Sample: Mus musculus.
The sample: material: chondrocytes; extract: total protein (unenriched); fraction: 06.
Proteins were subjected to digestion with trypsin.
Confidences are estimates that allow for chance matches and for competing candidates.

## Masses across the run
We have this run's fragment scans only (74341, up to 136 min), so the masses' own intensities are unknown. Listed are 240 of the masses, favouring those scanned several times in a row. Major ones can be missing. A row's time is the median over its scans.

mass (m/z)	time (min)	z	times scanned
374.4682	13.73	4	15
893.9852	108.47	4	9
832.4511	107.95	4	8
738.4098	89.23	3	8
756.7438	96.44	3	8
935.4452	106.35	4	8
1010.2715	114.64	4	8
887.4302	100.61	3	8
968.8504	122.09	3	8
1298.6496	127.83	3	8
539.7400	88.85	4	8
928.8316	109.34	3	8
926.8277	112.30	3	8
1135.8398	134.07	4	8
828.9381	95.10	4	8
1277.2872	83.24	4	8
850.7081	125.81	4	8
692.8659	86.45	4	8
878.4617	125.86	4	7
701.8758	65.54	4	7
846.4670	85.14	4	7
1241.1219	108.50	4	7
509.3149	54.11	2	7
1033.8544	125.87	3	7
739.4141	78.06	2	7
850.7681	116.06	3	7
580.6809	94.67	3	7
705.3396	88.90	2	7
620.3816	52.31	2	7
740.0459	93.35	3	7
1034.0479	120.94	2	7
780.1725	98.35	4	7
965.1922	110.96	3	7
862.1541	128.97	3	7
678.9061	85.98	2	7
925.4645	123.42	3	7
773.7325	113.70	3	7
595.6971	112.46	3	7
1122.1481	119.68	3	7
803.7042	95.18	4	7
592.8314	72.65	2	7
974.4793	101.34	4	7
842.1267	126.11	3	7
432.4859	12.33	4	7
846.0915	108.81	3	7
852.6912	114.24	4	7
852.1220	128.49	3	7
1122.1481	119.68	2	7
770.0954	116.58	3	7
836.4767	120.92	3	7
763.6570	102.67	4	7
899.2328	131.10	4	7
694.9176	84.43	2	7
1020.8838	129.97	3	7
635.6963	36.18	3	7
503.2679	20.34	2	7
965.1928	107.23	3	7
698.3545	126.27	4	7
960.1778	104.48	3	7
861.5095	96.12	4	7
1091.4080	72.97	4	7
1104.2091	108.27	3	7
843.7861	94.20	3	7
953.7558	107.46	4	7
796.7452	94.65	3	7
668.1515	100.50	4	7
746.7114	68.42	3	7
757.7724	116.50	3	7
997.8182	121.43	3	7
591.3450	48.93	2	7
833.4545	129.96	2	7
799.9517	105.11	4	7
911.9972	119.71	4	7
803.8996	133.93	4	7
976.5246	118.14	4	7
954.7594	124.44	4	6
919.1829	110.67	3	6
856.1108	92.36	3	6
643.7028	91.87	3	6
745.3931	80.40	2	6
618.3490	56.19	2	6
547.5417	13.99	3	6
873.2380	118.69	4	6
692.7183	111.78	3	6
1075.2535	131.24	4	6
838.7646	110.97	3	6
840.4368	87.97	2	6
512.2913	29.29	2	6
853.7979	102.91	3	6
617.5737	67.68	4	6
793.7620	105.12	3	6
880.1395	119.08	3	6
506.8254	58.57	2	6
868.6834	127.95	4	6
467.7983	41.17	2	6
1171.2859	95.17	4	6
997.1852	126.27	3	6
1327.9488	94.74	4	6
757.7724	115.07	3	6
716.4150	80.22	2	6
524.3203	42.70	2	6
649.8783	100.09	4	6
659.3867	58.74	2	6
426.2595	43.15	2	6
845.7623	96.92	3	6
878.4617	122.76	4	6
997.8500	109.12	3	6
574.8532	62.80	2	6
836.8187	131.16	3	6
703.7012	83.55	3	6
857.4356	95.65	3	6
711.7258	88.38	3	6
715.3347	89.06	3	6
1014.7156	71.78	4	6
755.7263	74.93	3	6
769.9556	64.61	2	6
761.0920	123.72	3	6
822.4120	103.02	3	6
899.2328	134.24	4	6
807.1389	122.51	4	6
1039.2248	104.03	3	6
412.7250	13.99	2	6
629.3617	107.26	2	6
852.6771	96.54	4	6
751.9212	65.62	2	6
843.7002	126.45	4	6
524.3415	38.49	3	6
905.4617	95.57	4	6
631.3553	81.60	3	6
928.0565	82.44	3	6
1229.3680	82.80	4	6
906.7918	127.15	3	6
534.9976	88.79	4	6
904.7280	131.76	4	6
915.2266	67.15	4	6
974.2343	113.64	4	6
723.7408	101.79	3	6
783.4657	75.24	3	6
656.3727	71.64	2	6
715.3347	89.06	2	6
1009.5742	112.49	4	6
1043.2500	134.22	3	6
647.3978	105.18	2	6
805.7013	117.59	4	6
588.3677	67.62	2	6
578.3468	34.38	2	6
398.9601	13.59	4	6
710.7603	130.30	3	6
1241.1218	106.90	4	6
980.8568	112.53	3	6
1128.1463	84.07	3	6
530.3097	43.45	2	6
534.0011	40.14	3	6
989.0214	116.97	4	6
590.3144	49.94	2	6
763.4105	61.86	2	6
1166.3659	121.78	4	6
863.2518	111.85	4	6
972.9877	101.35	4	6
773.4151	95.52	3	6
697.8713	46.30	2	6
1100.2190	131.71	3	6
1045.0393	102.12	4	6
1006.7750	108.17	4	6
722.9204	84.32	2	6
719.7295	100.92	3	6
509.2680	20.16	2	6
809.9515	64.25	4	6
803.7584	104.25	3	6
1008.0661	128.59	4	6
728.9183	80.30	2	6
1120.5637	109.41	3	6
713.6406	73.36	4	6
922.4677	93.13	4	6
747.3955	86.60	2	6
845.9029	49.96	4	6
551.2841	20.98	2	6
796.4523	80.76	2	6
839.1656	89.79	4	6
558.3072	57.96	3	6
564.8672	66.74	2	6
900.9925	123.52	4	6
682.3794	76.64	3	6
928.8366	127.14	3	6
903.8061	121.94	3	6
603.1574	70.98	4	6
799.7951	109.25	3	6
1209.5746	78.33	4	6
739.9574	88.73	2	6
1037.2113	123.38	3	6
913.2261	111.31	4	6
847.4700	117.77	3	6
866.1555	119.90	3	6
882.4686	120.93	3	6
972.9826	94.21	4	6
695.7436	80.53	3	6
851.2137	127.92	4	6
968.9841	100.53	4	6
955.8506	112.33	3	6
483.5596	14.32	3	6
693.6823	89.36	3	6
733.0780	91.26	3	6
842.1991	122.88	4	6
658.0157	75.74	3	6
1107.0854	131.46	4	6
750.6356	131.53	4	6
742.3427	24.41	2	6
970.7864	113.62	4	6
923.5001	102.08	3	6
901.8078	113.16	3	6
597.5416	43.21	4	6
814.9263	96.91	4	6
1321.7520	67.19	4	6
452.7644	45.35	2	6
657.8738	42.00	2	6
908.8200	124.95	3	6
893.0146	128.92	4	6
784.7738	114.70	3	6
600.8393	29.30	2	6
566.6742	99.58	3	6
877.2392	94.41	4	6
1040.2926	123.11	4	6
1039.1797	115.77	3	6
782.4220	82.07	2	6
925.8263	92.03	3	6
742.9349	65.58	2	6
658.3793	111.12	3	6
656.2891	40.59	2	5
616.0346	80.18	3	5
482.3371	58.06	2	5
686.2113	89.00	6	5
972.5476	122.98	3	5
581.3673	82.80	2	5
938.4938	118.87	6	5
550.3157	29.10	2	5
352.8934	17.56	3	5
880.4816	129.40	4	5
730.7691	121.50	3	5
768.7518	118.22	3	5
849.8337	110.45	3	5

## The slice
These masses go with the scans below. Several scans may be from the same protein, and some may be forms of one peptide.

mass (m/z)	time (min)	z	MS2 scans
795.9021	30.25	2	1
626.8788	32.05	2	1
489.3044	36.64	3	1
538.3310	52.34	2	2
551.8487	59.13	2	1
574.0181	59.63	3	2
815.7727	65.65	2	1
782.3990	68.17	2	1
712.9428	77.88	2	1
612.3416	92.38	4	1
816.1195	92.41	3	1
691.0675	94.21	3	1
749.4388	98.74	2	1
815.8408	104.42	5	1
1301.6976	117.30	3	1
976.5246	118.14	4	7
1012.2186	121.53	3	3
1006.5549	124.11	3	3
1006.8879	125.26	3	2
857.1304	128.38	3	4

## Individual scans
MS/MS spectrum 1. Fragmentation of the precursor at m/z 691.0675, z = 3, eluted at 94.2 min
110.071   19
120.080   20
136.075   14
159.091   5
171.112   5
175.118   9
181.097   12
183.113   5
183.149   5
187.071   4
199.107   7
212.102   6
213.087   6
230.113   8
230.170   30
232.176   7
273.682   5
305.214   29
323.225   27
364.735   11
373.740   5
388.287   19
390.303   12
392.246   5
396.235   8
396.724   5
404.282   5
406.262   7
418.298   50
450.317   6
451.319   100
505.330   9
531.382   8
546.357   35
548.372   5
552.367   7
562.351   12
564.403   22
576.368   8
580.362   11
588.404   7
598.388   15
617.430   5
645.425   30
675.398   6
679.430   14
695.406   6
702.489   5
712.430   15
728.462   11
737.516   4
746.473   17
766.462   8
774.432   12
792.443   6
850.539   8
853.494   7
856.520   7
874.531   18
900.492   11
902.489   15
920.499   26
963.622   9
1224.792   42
Putative IDs:
1) (+304.21)-LQVTQPTVGMNFK(+304.21) 99%
Source protein: Small ribosomal subunit protein eS17 (Rps17, P63276)
Peaks accounted for: F immonium 120.080 | PT-CO internal 171.112 | PT-H2O internal 181.097 | PT internal 199.107 | TQ-H2O internal 212.102 | TQ internal 230.113 | tag ion 305.214 | a1 390.303 | b1 418.298 | y1 451.319 | b2 546.357 | y2 598.388 | a3 617.430 | b3 645.425 | y3-NH3 695.406 | y3 712.430 | b4-H2O 728.462 | b4 746.473 | b5-H2O 856.520 | b5 874.531 | y5 900.492

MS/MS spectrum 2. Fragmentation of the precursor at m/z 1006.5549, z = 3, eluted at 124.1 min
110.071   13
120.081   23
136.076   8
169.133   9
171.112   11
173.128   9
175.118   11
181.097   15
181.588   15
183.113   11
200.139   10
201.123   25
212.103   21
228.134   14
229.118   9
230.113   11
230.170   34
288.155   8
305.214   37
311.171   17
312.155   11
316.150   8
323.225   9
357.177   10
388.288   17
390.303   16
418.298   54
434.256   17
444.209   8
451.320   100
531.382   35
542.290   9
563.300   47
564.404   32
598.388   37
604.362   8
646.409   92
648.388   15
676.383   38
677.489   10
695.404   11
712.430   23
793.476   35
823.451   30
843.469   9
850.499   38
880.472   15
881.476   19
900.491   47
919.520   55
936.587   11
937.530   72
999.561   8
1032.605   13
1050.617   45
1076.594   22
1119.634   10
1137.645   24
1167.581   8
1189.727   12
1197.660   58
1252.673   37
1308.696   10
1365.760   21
Relative to scan 1, this peptide measures about 946.46 Da heavier. Shared peaks include that scan's b1, y1, y2, y3 and y5.
Putative IDs:
1) (+304.21)-LLDFGSLSNLQVTQPTVGMNFK(+304.21) 99%
Source protein: Small ribosomal subunit protein eS17 (Rps17, P63276)
Peaks accounted for: F immonium 120.081 | SL-CO internal 173.128 | SL-H2O internal 183.113 | NL-CO internal 200.139 | SL internal 201.123 | TQ-H2O internal 212.103 | NL internal 228.134 | LD internal 229.118 | TQ internal 230.113 | SLS internal 288.155 | tag ion 305.214 | a1 390.303 | b1 418.298 | y1 451.320 | b2 531.382 | y7-NH3^2 542.290 | y2 598.388 | b3 646.409 | y3-NH3 695.404 | y3 712.430 | b4 793.476 | y4 843.469 | b5 850.499 | y5 900.491 | b6-H2O 919.520 | b6 937.530 | y6 999.561 | b7-H2O 1032.605 | b7 1050.617 | b8-H2O 1119.634 | b8 1137.645 | y8 1197.660 | y9-NH3 1308.696
Probably co-isolated: (+304.21)-EEIFGPVMQILK(+304.21) (2+, m/z 1006.59): b2 563.300 | y2 564.404 | b3 676.383 | y3 677.489 | b4 823.451 | b5 880.472 | y5 936.587 | b7 1076.594 | y8 1189.727

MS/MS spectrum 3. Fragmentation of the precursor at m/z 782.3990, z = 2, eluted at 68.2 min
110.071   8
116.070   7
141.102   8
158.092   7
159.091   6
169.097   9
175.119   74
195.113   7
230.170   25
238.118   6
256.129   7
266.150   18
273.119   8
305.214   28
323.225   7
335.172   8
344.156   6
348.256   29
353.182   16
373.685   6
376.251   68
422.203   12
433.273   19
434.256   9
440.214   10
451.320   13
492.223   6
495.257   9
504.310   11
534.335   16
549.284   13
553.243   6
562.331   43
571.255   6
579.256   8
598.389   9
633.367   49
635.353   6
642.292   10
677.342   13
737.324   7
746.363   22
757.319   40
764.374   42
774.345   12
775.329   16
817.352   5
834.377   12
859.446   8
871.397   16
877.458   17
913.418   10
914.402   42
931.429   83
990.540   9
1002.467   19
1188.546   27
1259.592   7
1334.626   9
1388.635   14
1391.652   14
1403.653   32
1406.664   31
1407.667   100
Putative IDs:
1) (+304.21)-AWAPPASSMADR 99%
Source protein: Synaptopodin (Synpo, E9Q3E2)
Peaks accounted for: AP-CO internal 141.102 | y1-NH3 158.092 | W immonium 159.091 | AP internal 169.097 | y1 175.119 | PP internal 195.113 | PAS-H2O internal 238.118 | PAS internal 256.129 | APP internal 266.150 | y2-NH3 273.119 | tag ion 305.214 | y3-NH3 344.156 | a1 348.256 | PPAS internal 353.182 | b1 376.251 | PPASS internal 440.214 | y4 492.223 | a2 534.335 | b2 562.331 | PPASSM internal 571.255 | y5 579.256 | b3 633.367 | y7 737.324 | y8-NH3 817.352 | y8 834.377 | y9-H2O 913.418 | y9-NH3 914.402 | y9 931.429 | y10 1002.467 | y11 1188.546

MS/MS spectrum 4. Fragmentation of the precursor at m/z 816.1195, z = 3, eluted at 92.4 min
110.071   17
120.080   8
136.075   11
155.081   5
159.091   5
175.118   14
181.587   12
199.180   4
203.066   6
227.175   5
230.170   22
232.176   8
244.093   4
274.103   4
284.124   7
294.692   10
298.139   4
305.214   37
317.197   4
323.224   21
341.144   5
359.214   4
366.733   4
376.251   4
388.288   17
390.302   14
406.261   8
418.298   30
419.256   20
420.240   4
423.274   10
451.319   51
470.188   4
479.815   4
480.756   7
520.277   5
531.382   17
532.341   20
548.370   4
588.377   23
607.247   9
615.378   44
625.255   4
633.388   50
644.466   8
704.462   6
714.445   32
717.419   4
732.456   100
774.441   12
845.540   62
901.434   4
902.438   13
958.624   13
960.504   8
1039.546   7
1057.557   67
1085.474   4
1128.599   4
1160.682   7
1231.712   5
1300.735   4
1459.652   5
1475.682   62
Putative IDs:
1) (+304.21)-NLTVILSDASAPGEGEHK(+304.21) 99%
Source protein: 5'-3' exoribonuclease 2 (Xrn2, Q9DBR1)
Peaks accounted for: H immonium 110.071 | PG internal 155.081 | IL-CO internal 199.180 | SD internal 203.066 | IL internal 227.175 | GEG internal 244.093 | SDA internal 274.103 | PGE internal 284.124 | y2^2 294.692 | tag ion 305.214 | PGEG internal 341.144 | y3^2 359.214 | b1 419.256 | y1 451.319 | PGEGE internal 470.188 | y6^2 480.756 | y7-H2O^2 520.277 | b2 532.341 | y2 588.377 | PGEGEH internal 607.247 | b3-H2O 615.378 | b3 633.388 | a4 704.462 | b4-H2O 714.445 | y3 717.419 | b4 732.456 | y4 774.441 | b5 845.540 | b6 958.624 | y6 960.504 | y7-H2O 1039.546 | y7 1057.557 | y8 1128.599 | b8 1160.682 | b9 1231.712 | b10-H2O 1300.735

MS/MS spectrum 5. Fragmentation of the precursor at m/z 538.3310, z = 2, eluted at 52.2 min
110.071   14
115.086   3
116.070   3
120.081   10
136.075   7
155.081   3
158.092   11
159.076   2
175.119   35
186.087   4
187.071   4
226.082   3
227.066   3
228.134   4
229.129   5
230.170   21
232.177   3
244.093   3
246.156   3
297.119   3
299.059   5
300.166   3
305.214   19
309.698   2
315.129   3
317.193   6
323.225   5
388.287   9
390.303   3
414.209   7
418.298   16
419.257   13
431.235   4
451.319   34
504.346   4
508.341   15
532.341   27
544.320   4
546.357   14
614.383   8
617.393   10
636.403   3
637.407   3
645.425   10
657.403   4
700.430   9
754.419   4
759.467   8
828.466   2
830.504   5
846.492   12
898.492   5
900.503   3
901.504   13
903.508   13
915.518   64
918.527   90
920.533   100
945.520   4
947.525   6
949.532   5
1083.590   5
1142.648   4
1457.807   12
Putative IDs:
1) (+304.21)-NIINAAR 99%
Source protein: Synaptopodin (Synpo, E9Q3E2)
Peaks accounted for: y1-NH3 158.092 | y1 175.119 | y2-NH3 229.129 | y2 246.156 | y3-NH3 300.166 | tag ion 305.214 | y3 317.193 | y4-NH3 414.209 | b1 419.257 | y4 431.235 | a2 504.346 | b2 532.341 | y5 544.320 | b3 645.425 | y6 657.403 | b4 759.467 | b5 830.504

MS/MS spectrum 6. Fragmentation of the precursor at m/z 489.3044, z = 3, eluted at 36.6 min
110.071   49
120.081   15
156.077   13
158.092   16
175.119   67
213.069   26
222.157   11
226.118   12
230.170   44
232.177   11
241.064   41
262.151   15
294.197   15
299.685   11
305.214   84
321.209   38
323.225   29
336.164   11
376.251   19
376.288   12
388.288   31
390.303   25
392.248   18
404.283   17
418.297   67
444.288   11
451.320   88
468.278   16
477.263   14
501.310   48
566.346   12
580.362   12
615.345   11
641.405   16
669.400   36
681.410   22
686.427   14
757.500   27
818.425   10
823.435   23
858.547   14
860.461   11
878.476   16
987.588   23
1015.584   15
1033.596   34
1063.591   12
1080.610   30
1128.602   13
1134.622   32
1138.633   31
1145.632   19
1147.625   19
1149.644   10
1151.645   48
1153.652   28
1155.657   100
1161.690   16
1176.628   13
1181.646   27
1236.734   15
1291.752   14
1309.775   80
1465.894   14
Putative IDs:
1) (+304.21)-RGPAVTEK(+304.21) 98%
Source protein: E3 ubiquitin-protein ligase UBR1 (Ubr1, O70481)
Peaks accounted for: b3-NH3^2 299.685 | tag ion 305.214 | y1 451.320 | b2-NH3 501.310 | y2 580.362 | b4-NH3 669.400 | y3 681.410 | b4 686.427 | y7-H2O 987.588 | b7 1015.584 | parent 1465.894

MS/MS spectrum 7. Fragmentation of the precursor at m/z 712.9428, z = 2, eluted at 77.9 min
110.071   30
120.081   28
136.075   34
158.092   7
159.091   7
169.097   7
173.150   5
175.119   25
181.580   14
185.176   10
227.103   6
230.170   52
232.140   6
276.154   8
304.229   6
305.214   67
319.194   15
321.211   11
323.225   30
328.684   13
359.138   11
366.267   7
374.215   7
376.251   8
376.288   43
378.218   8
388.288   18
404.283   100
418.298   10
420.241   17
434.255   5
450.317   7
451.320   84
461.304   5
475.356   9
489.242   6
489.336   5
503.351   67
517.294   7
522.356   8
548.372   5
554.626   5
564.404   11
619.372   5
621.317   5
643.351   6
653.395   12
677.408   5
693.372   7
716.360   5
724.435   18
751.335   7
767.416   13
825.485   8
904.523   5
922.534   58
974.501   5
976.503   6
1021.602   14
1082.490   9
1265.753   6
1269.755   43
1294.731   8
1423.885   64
Putative IDs:
1) (+304.21)-VVPTC(+57.02)LK(+304.21) 99%
Source protein: Interferon regulatory factor 3 (Irf3, P70671)
Peaks accounted for: tag ion 305.214 | PTC(+57.02) internal 359.138 | a1 376.288 | b1 404.283 | y1 451.320 | a2 475.356 | b2 503.351 | y2 564.404 | y3 724.435 | y4 825.485 | y5-H2O 904.523 | y5 922.534 | y6 1021.602

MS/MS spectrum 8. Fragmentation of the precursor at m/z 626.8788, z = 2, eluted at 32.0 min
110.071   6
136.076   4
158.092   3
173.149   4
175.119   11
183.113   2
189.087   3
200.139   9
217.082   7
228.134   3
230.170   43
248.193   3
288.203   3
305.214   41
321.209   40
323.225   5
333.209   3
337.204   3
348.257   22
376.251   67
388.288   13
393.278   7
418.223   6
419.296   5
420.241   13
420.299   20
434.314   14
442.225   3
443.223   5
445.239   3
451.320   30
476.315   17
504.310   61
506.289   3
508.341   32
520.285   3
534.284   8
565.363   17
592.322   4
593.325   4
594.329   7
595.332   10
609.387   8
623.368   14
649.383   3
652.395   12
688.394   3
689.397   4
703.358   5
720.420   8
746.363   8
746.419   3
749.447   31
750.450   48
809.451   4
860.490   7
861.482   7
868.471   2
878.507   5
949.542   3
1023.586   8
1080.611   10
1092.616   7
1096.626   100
Putative IDs:
1) (+304.21)-AQPSGGK(+304.21) 99%
Source protein: C-type lectin domain family 3 member A (Clec3a, Q9EPW4)
Peaks accounted for: tag ion 305.214 | a1 348.257 | b1 376.251 | y1 451.320 | a2 476.315 | b2 504.310 | y2 508.341 | y3 565.363 | y4 652.395 | b4 688.394 | y5 749.447

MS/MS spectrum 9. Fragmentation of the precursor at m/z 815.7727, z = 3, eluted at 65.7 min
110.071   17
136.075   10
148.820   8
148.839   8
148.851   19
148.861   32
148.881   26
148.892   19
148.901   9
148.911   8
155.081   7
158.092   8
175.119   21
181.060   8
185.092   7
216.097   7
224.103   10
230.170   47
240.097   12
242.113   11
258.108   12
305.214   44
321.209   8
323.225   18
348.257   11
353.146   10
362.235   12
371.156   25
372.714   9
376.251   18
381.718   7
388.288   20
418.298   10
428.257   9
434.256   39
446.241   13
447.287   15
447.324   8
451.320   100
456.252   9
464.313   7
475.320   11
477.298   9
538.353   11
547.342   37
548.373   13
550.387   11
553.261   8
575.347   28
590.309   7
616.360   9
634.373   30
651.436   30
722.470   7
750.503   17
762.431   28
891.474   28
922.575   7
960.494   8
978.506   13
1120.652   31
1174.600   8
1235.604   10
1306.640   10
Putative IDs:
1) (+304.21)-ELSQESSSTAPGSEVTVK(+304.21) at M+1 99%
Source protein: Nuclear receptor coactivator 2 (Ncoa2, Q61026)
Peaks accounted for: PGS-H2O internal 224.103 | PGS internal 242.113 | tag ion 305.214 | PGSE internal 371.156 | b1 434.256 | y1 451.320 | b2 547.342 | y2 550.387 | b3-H2O 616.360 | b3 634.373 | y3 651.436 | y4 750.503 | b4 762.431 | b5 891.474 | b6-H2O 960.494 | b6 978.506 | y8 1120.652 | b9-H2O 1235.604 | b10-H2O 1306.640

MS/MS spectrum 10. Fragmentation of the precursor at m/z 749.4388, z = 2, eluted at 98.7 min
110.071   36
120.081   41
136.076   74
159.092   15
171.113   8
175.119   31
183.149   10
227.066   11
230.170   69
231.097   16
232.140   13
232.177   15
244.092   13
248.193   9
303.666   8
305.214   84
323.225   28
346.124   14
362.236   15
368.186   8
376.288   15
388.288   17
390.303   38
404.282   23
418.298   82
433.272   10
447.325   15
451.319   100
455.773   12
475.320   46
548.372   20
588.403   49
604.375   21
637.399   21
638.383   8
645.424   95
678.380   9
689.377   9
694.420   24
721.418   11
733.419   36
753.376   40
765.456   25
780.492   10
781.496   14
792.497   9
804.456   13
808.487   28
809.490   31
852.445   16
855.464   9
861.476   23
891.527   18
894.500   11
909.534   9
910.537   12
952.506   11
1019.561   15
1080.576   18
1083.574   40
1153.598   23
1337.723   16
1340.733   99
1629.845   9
Putative IDs:
1) (+304.21)-LWEAGWK(+304.21) 99%
Source protein: 5'-3' exoribonuclease 2 (Xrn2, Q9DBR1)
Peaks accounted for: W immonium 159.092 | tag ion 305.214 | a1 390.303 | b1 418.298 | y1 451.319 | b2 604.375 | y2 637.399 | y3 694.420 | b3 733.419 | y4 765.456 | b4 804.456 | b5 861.476 | y5 894.500 | y6 1080.576

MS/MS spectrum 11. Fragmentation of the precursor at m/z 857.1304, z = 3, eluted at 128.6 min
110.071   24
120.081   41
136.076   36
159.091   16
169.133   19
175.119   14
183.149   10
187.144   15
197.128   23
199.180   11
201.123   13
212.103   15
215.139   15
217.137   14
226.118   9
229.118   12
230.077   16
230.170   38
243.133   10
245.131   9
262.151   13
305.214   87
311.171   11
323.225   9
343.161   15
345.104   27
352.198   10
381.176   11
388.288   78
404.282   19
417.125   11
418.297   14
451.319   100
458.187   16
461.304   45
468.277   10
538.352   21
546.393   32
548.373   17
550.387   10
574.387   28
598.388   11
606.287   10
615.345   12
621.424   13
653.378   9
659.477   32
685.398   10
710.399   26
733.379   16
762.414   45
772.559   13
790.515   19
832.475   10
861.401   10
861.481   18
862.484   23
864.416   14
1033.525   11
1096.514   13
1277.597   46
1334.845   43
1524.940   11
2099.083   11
Putative IDs: unknown

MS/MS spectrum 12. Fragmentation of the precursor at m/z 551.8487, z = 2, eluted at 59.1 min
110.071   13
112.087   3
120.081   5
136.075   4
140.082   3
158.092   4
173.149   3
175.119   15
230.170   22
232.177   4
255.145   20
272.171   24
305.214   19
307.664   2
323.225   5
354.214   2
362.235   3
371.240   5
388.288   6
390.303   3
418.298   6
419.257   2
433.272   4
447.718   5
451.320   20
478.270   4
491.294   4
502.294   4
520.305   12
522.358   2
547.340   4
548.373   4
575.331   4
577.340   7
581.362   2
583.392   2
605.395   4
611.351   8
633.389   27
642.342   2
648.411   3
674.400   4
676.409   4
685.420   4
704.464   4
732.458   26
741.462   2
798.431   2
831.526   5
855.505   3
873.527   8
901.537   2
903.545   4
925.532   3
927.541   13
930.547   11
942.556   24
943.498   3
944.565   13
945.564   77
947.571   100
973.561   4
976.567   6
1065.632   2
Putative IDs:
1) (+304.21)-GGTLVVPR 99%
Source protein: C-type lectin domain family 3 member A (Clec3a, Q9EPW4)
Peaks accounted for: R-NH3 immonium 112.087 | y1-NH3 158.092 | y1 175.119 | y2-NH3 255.145 | y2 272.171 | tag ion 305.214 | y3-NH3 354.214 | b1 362.235 | y3 371.240 | b2 419.257 | b3-H2O 502.294 | b3 520.305 | y5 583.392 | a4 605.395 | b4 633.389 | a5 704.464 | b5 732.458 | y7 741.462 | b6 831.526

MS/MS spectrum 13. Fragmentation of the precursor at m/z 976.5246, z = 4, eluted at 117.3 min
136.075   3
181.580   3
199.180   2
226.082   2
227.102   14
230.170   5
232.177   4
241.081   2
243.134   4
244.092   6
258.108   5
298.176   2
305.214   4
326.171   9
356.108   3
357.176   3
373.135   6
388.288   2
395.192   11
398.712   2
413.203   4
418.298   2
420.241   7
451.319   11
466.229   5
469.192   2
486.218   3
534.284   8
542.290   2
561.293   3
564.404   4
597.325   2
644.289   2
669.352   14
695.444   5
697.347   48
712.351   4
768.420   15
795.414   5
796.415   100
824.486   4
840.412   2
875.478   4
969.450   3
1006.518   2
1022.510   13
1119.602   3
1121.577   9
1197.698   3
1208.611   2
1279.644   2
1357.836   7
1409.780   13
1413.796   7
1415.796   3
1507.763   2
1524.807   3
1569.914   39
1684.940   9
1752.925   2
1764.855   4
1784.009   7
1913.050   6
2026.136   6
Putative IDs:
1) (+304.21)-DNYVPEVSALDQEIIEVDPDTK(+304.21)EMLK(+304.21) 99%
Source protein: Small ribosomal subunit protein eS17 (Rps17, P63276)
Peaks accounted for: Y immonium 136.075 | PE internal 227.102 | EI internal 243.134 | DQ internal 244.092 | QE internal 258.108 | tag ion 305.214 | VPE internal 326.171 | LDQ internal 357.176 | DQE internal 373.135 | PEVS internal 413.203 | b1 420.241 | y1 451.319 | LDQE internal 486.218 | b2 534.284 | y2 564.404 | PEVSAL internal 597.325 | a3 669.352 | y3 695.444 | b3 697.347 | a4 768.420 | b4 796.415 | y4 824.486 | y17^3 875.478 | PDTK(+304.21)EM internal 1006.518 | b6 1022.510 | b7 1121.577 | b8 1208.611 | b9 1279.644 | y6 1357.836 | b11 1507.763 | y8 1569.914 | y9 1684.940 | b13 1764.855 | y10 1784.009 | y11 1913.050 | y12 2026.136

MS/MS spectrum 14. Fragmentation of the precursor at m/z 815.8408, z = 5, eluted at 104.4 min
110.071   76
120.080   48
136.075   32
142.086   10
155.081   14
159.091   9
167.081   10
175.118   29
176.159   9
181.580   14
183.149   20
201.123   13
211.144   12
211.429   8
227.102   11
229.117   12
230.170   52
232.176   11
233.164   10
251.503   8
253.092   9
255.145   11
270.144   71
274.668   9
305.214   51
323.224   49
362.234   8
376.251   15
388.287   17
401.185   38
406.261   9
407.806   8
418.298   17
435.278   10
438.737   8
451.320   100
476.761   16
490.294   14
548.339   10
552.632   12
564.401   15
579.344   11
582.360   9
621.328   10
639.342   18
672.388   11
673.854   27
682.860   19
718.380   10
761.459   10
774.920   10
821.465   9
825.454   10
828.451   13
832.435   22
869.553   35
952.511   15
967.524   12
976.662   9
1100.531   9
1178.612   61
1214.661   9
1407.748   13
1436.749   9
Putative IDs:
1) (+304.21)-RDNYVPEVSALDQEIIEVDPDTK(+304.21)EM(+15.99)LK(+304.21) 90%
Source protein: Small ribosomal subunit protein eS17 (Rps17, P63276)
Peaks accounted for: Y immonium 136.075 | tag ion 305.214 | y1 451.320 | b5^2 476.761 | y2 564.401 | b8^2 639.342 | b9-H2O^2 673.854 | b9^2 682.860 | b10^2 718.380 | b11^2 774.920 | b12^2 832.435 | b5 952.511 | b7 1178.612

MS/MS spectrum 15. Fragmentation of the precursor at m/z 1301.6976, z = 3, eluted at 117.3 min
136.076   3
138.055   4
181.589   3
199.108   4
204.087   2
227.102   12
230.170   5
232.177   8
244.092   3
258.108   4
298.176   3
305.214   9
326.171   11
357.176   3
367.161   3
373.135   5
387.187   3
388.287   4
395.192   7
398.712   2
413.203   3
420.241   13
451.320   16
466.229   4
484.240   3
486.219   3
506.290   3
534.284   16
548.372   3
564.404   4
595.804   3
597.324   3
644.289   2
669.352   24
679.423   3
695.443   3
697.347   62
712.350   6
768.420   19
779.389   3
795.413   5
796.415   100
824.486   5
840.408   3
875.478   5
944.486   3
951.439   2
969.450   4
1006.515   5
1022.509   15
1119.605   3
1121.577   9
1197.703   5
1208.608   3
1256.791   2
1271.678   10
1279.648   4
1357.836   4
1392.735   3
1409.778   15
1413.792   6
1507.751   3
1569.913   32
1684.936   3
Same neutral mass as scan 13, in a different charge state and at about the same time. Recurring here: scan 13's b11, y1, y2, y3, y4, y6, y8 and y9.
Putative IDs:
1) (+304.21)-DNYVPEVSALDQEIIEVDPDTK(+304.21)EMLK(+304.21) 99%
Source protein: Small ribosomal subunit protein eS17 (Rps17, P63276)
Peaks accounted for: Y immonium 136.076 | PE-CO internal 199.108 | PE internal 227.102 | DQ internal 244.092 | QE internal 258.108 | tag ion 305.214 | VPE internal 326.171 | LDQ internal 357.176 | DQE internal 373.135 | EVSA internal 387.187 | PEVS internal 413.203 | b1 420.241 | y1 451.320 | PEVSA internal 484.240 | LDQE internal 486.219 | a2 506.290 | b2 534.284 | y2 564.404 | PEVSAL internal 597.324 | a3 669.352 | y6^2 679.423 | y3 695.443 | b3 697.347 | a4 768.420 | b4-NH3 779.389 | b4 796.415 | y4 824.486 | PDTK(+304.21)E internal 875.478 | PDTK(+304.21)EM internal 1006.515 | b6 1022.509 | b7 1121.577 | b8 1208.608 | y5 1256.791 | b9 1279.648 | y6 1357.836 | b10 1392.735 | b11 1507.751 | y8 1569.913 | y9 1684.936

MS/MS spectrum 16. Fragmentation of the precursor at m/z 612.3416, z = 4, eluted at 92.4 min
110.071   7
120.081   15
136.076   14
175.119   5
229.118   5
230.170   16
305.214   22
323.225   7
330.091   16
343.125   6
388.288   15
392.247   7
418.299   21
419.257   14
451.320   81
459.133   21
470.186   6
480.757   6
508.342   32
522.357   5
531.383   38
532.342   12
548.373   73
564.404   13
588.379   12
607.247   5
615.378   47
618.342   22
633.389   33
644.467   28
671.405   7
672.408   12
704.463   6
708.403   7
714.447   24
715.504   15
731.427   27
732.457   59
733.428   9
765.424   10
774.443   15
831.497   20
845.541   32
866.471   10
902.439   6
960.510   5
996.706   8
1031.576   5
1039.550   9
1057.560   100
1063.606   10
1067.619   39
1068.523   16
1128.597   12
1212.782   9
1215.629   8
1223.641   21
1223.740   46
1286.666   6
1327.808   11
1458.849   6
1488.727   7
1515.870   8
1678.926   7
The same neutral mass as scan 4, in a different charge state and at about the same time. The peaks in common include that scan's b5, y1, y2, y4, y6, y6^2, y7 and y8.
Putative IDs:
1) (+304.21)-NLTVILSDASAPGEGEHK(+304.21) 99%
Source protein: 5'-3' exoribonuclease 2 (Xrn2, Q9DBR1)
Peaks accounted for: H immonium 110.071 | tag ion 305.214 | b1 419.257 | y1 451.320 | PGEGE internal 470.186 | y6^2 480.757 | b2 532.342 | y2 588.379 | PGEGEH internal 607.247 | b3-H2O 615.378 | b3 633.389 | a4 704.463 | b4-H2O 714.447 | b4 732.457 | y4 774.443 | b5 845.541 | y6 960.510 | y7-H2O 1039.550 | y7 1057.560 | y8 1128.597 | y9 1215.629 | y10 1286.666 | y12 1488.727

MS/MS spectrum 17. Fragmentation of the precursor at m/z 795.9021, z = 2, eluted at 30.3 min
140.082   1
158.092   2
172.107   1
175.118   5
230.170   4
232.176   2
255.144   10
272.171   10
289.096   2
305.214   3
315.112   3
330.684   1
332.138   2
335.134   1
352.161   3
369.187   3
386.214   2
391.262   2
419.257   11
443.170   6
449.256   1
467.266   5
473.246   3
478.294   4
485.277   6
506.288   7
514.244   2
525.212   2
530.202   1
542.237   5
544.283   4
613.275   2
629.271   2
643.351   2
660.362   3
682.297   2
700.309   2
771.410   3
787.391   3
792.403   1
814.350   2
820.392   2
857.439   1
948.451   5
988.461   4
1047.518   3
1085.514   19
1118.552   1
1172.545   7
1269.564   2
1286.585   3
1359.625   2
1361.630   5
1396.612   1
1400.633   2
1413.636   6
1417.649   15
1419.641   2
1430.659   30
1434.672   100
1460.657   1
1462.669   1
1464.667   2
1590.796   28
Putative IDs:
1) (+304.21)-NSPGC(+57.02)QVASNPR 99%
Source protein: 5'-3' exoribonuclease 2 (Xrn2, Q9DBR1)
Peaks accounted for: y1-NH3 158.092 | y1 175.118 | y2-NH3 255.144 | y2 272.171 | tag ion 305.214 | PGC(+57.02) internal 315.112 | y3-NH3 369.187 | y3 386.214 | a1 391.262 | b1 419.257 | PGC(+57.02)Q internal 443.170 | y4 473.246 | a2 478.294 | b2 506.288 | PGC(+57.02)QV internal 542.237 | y5 544.283 | PGC(+57.02)QVA internal 613.275 | y6 643.351 | b4 660.362 | y7 771.410 | parent-NH3^2 787.391 | a5 792.403 | b5 820.392 | b6 948.451 | y9 988.461 | b7 1047.518 | y10 1085.514 | b8 1118.552 | y11 1172.545 | parent 1590.796

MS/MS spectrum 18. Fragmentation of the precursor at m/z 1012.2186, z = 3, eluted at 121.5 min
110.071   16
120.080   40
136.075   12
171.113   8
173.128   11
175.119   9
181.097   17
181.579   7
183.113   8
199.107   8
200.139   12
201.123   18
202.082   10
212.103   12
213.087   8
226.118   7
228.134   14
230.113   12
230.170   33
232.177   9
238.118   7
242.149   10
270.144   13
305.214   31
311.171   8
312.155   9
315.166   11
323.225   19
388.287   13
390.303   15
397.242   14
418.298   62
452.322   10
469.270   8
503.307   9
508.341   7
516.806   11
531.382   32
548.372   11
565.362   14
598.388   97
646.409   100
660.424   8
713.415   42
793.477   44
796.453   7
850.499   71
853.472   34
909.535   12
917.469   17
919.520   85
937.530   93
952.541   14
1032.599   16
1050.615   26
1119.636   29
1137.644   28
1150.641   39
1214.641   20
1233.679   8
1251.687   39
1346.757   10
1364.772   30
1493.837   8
Relative to scan 2, this peptide measures about 16.99 Da heavier. Shared peaks include that scan's b2, b3, b4, b5, b6, b7, b8 and y2. Shifted by that mass: scan 2's y5 to 917.469, y8 to 1214.641.
Putative IDs:
1) (+304.21)-LLDFGSLSNLQVTQPTVGM(+15.99)N(+0.98)FK(+304.21) 98%
Source protein: Small ribosomal subunit protein eS17 (Rps17, P63276)
Peaks accounted for: F immonium 120.080 | PT-CO internal 171.113 | SL-CO internal 173.128 | PT-H2O internal 181.097 | SL-H2O internal 183.113 | PT internal 199.107 | NL-CO internal 200.139 | SL internal 201.123 | SN internal 202.082 | TQ-H2O internal 212.103 | QP internal 226.118 | NL internal 228.134 | TQ internal 230.113 | LQ internal 242.149 | tag ion 305.214 | LSN internal 315.166 | a1 390.303 | b1 418.298 | b2 531.382 | y2 598.388 | b3 646.409 | y3 713.415 | b4 793.477 | y4-CH4SO 796.453 | b5 850.499 | y5-CH4SO 853.472 | a6 909.535 | y5 917.469 | b6-H2O 919.520 | b6 937.530 | y6-CH4SO 952.541 | b7-H2O 1032.599 | b7 1050.615 | b8-H2O 1119.636 | b8 1137.644 | y8-CH4SO 1150.641 | y8 1214.641 | b9-H2O 1233.679 | b9 1251.687 | b10-H2O 1346.757 | b10 1364.772

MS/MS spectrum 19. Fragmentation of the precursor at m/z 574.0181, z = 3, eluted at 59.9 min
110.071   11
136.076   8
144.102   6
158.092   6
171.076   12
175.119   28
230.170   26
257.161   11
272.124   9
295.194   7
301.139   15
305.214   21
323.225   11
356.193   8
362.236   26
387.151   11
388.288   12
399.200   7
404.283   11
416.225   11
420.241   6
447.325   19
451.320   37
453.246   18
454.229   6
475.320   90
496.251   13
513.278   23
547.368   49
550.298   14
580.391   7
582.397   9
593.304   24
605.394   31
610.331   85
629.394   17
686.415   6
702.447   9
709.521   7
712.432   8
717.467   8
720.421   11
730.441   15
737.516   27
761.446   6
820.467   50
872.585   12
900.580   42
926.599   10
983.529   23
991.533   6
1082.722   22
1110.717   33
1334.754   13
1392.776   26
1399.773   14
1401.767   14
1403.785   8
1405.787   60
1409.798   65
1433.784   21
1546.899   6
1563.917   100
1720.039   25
Putative IDs:
1) (+304.21)-K(+304.21)YPLPPPSGR 99%
Source protein: 5'-3' exoribonuclease 2 (Xrn2, Q9DBR1)
Peaks accounted for: Y immonium 136.076 | y1-NH3 158.092 | y1 175.119 | tag ion 305.214 | y4-NH3 399.200 | y4 416.225 | y5-NH3 496.251 | y5 513.278 | y6-NH3 593.304 | y6 610.331 | a1 709.521 | b1 737.516 | y8 820.467 | a2 872.585 | b2 900.580 | y9 983.529 | a4 1082.722 | b4 1110.717 | parent 1720.039

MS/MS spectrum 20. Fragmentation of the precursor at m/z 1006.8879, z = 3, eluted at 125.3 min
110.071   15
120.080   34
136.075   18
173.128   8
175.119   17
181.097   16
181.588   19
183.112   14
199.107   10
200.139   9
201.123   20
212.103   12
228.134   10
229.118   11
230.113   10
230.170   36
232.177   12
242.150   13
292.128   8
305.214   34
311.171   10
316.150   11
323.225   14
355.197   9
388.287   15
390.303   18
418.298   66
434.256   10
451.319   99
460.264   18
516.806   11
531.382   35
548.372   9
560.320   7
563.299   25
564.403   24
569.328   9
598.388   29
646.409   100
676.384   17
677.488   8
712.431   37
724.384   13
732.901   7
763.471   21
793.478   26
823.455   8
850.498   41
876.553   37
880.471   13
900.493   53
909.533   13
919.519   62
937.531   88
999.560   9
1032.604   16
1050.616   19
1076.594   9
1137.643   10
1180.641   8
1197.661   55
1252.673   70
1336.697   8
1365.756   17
Compared with scan 2, this peptide measures about 1.00 Da heavier. The peaks in common include that scan's b7, b8, y1, y2, y3, y5, y6 and y8.
Putative IDs:
1) (+304.21)-LLDFGSLSN(+0.98)LQVTQPTVGMNFK(+304.21) 99%
Source protein: Small ribosomal subunit protein eS17 (Rps17, P63276)
Peaks accounted for: F immonium 120.080 | SL-CO internal 173.128 | PT-H2O internal 181.097 | SL-H2O internal 183.112 | PT internal 199.107 | QV-CO internal 200.139 | SL internal 201.123 | TQ-H2O internal 212.103 | QV internal 228.134 | LD internal 229.118 | TQ internal 230.113 | LQ internal 242.150 | FGS internal 292.128 | tag ion 305.214 | LSN(+0.98) internal 316.150 | PTVG internal 355.197 | a1 390.303 | b1 418.298 | y1 451.319 | b2 531.382 | y2 598.388 | b3 646.409 | y3 712.431 | b4 793.478 | b5 850.498 | y5 900.493 | a6 909.533 | b6-H2O 919.519 | b6 937.531 | y6 999.560 | b7-H2O 1032.604 | b7 1050.616 | b8 1137.643 | y8-NH3 1180.641 | y8 1197.661 | b9 1252.673 | b10 1365.756

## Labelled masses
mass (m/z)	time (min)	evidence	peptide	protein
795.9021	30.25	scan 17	(+304.21)-NSPGC(+57.02)QVASNPR	Xrn2
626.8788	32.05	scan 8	(+304.21)-AQPSGGK(+304.21)	Clec3a
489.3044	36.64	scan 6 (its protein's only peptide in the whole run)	(+304.21)-RGPAVTEK(+304.21)	Ubr1 (rests on one peptide)
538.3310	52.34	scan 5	(+304.21)-NIINAAR	Synpo
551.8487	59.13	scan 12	(+304.21)-GGTLVVPR	Clec3a
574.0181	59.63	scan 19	(+304.21)-K(+304.21)YPLPPPSGR	Xrn2
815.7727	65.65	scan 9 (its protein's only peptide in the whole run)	(+304.21)-ELSQESSSTAPGSEVTVK(+304.21) at M+1	Ncoa2 (rests on one peptide)
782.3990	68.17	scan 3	(+304.21)-AWAPPASSMADR	Synpo
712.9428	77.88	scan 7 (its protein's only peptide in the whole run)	(+304.21)-VVPTC(+57.02)LK(+304.21)	Irf3 (rests on one peptide)
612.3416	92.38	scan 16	(+304.21)-NLTVILSDASAPGEGEHK(+304.21)	Xrn2
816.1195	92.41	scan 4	(+304.21)-NLTVILSDASAPGEGEHK(+304.21)	Xrn2
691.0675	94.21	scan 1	(+304.21)-LQVTQPTVGMNFK(+304.21)	Rps17
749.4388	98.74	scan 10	(+304.21)-LWEAGWK(+304.21)	Xrn2
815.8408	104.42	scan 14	(+304.21)-RDNYVPEVSALDQEIIEVDPDTK(+304.21)EM(+15.99)LK(+304.21)	Rps17
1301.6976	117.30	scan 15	(+304.21)-DNYVPEVSALDQEIIEVDPDTK(+304.21)EMLK(+304.21)	Rps17
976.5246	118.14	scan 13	(+304.21)-DNYVPEVSALDQEIIEVDPDTK(+304.21)EMLK(+304.21)	Rps17
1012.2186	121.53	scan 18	(+304.21)-LLDFGSLSNLQVTQPTVGM(+15.99)N(+0.98)FK(+304.21)	Rps17
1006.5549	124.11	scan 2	(+304.21)-LLDFGSLSNLQVTQPTVGMNFK(+304.21)	Rps17
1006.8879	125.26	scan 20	(+304.21)-LLDFGSLSN(+0.98)LQVTQPTVGMNFK(+304.21)	Rps17
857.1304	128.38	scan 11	unlabelled	-

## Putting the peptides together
- Scans 1, 2, 13, 14, 15, 18 and 20: 4 peptides of Small ribosomal subunit protein eS17 (Rps17, P63276). These scans cover residues 81-129 of its 135 residues.
- Scans 3 and 5: 2 peptides of Synaptopodin (Synpo, E9Q3E2). These scans cover residues 500-511 and 964-970 of its 1100 residues.
- Scans 4, 10, 16, 17 and 19: 4 peptides of 5'-3' exoribonuclease 2 (Xrn2, Q9DBR1). These scans cover residues 190-207, 447-458, 511-517 and 938-947 of its 951 residues.
- Scans 8 and 12: 2 peptides of C-type lectin domain family 3 member A (Clec3a, Q9EPW4). These scans cover residues 99-106 and 157-163 of its 196 residues.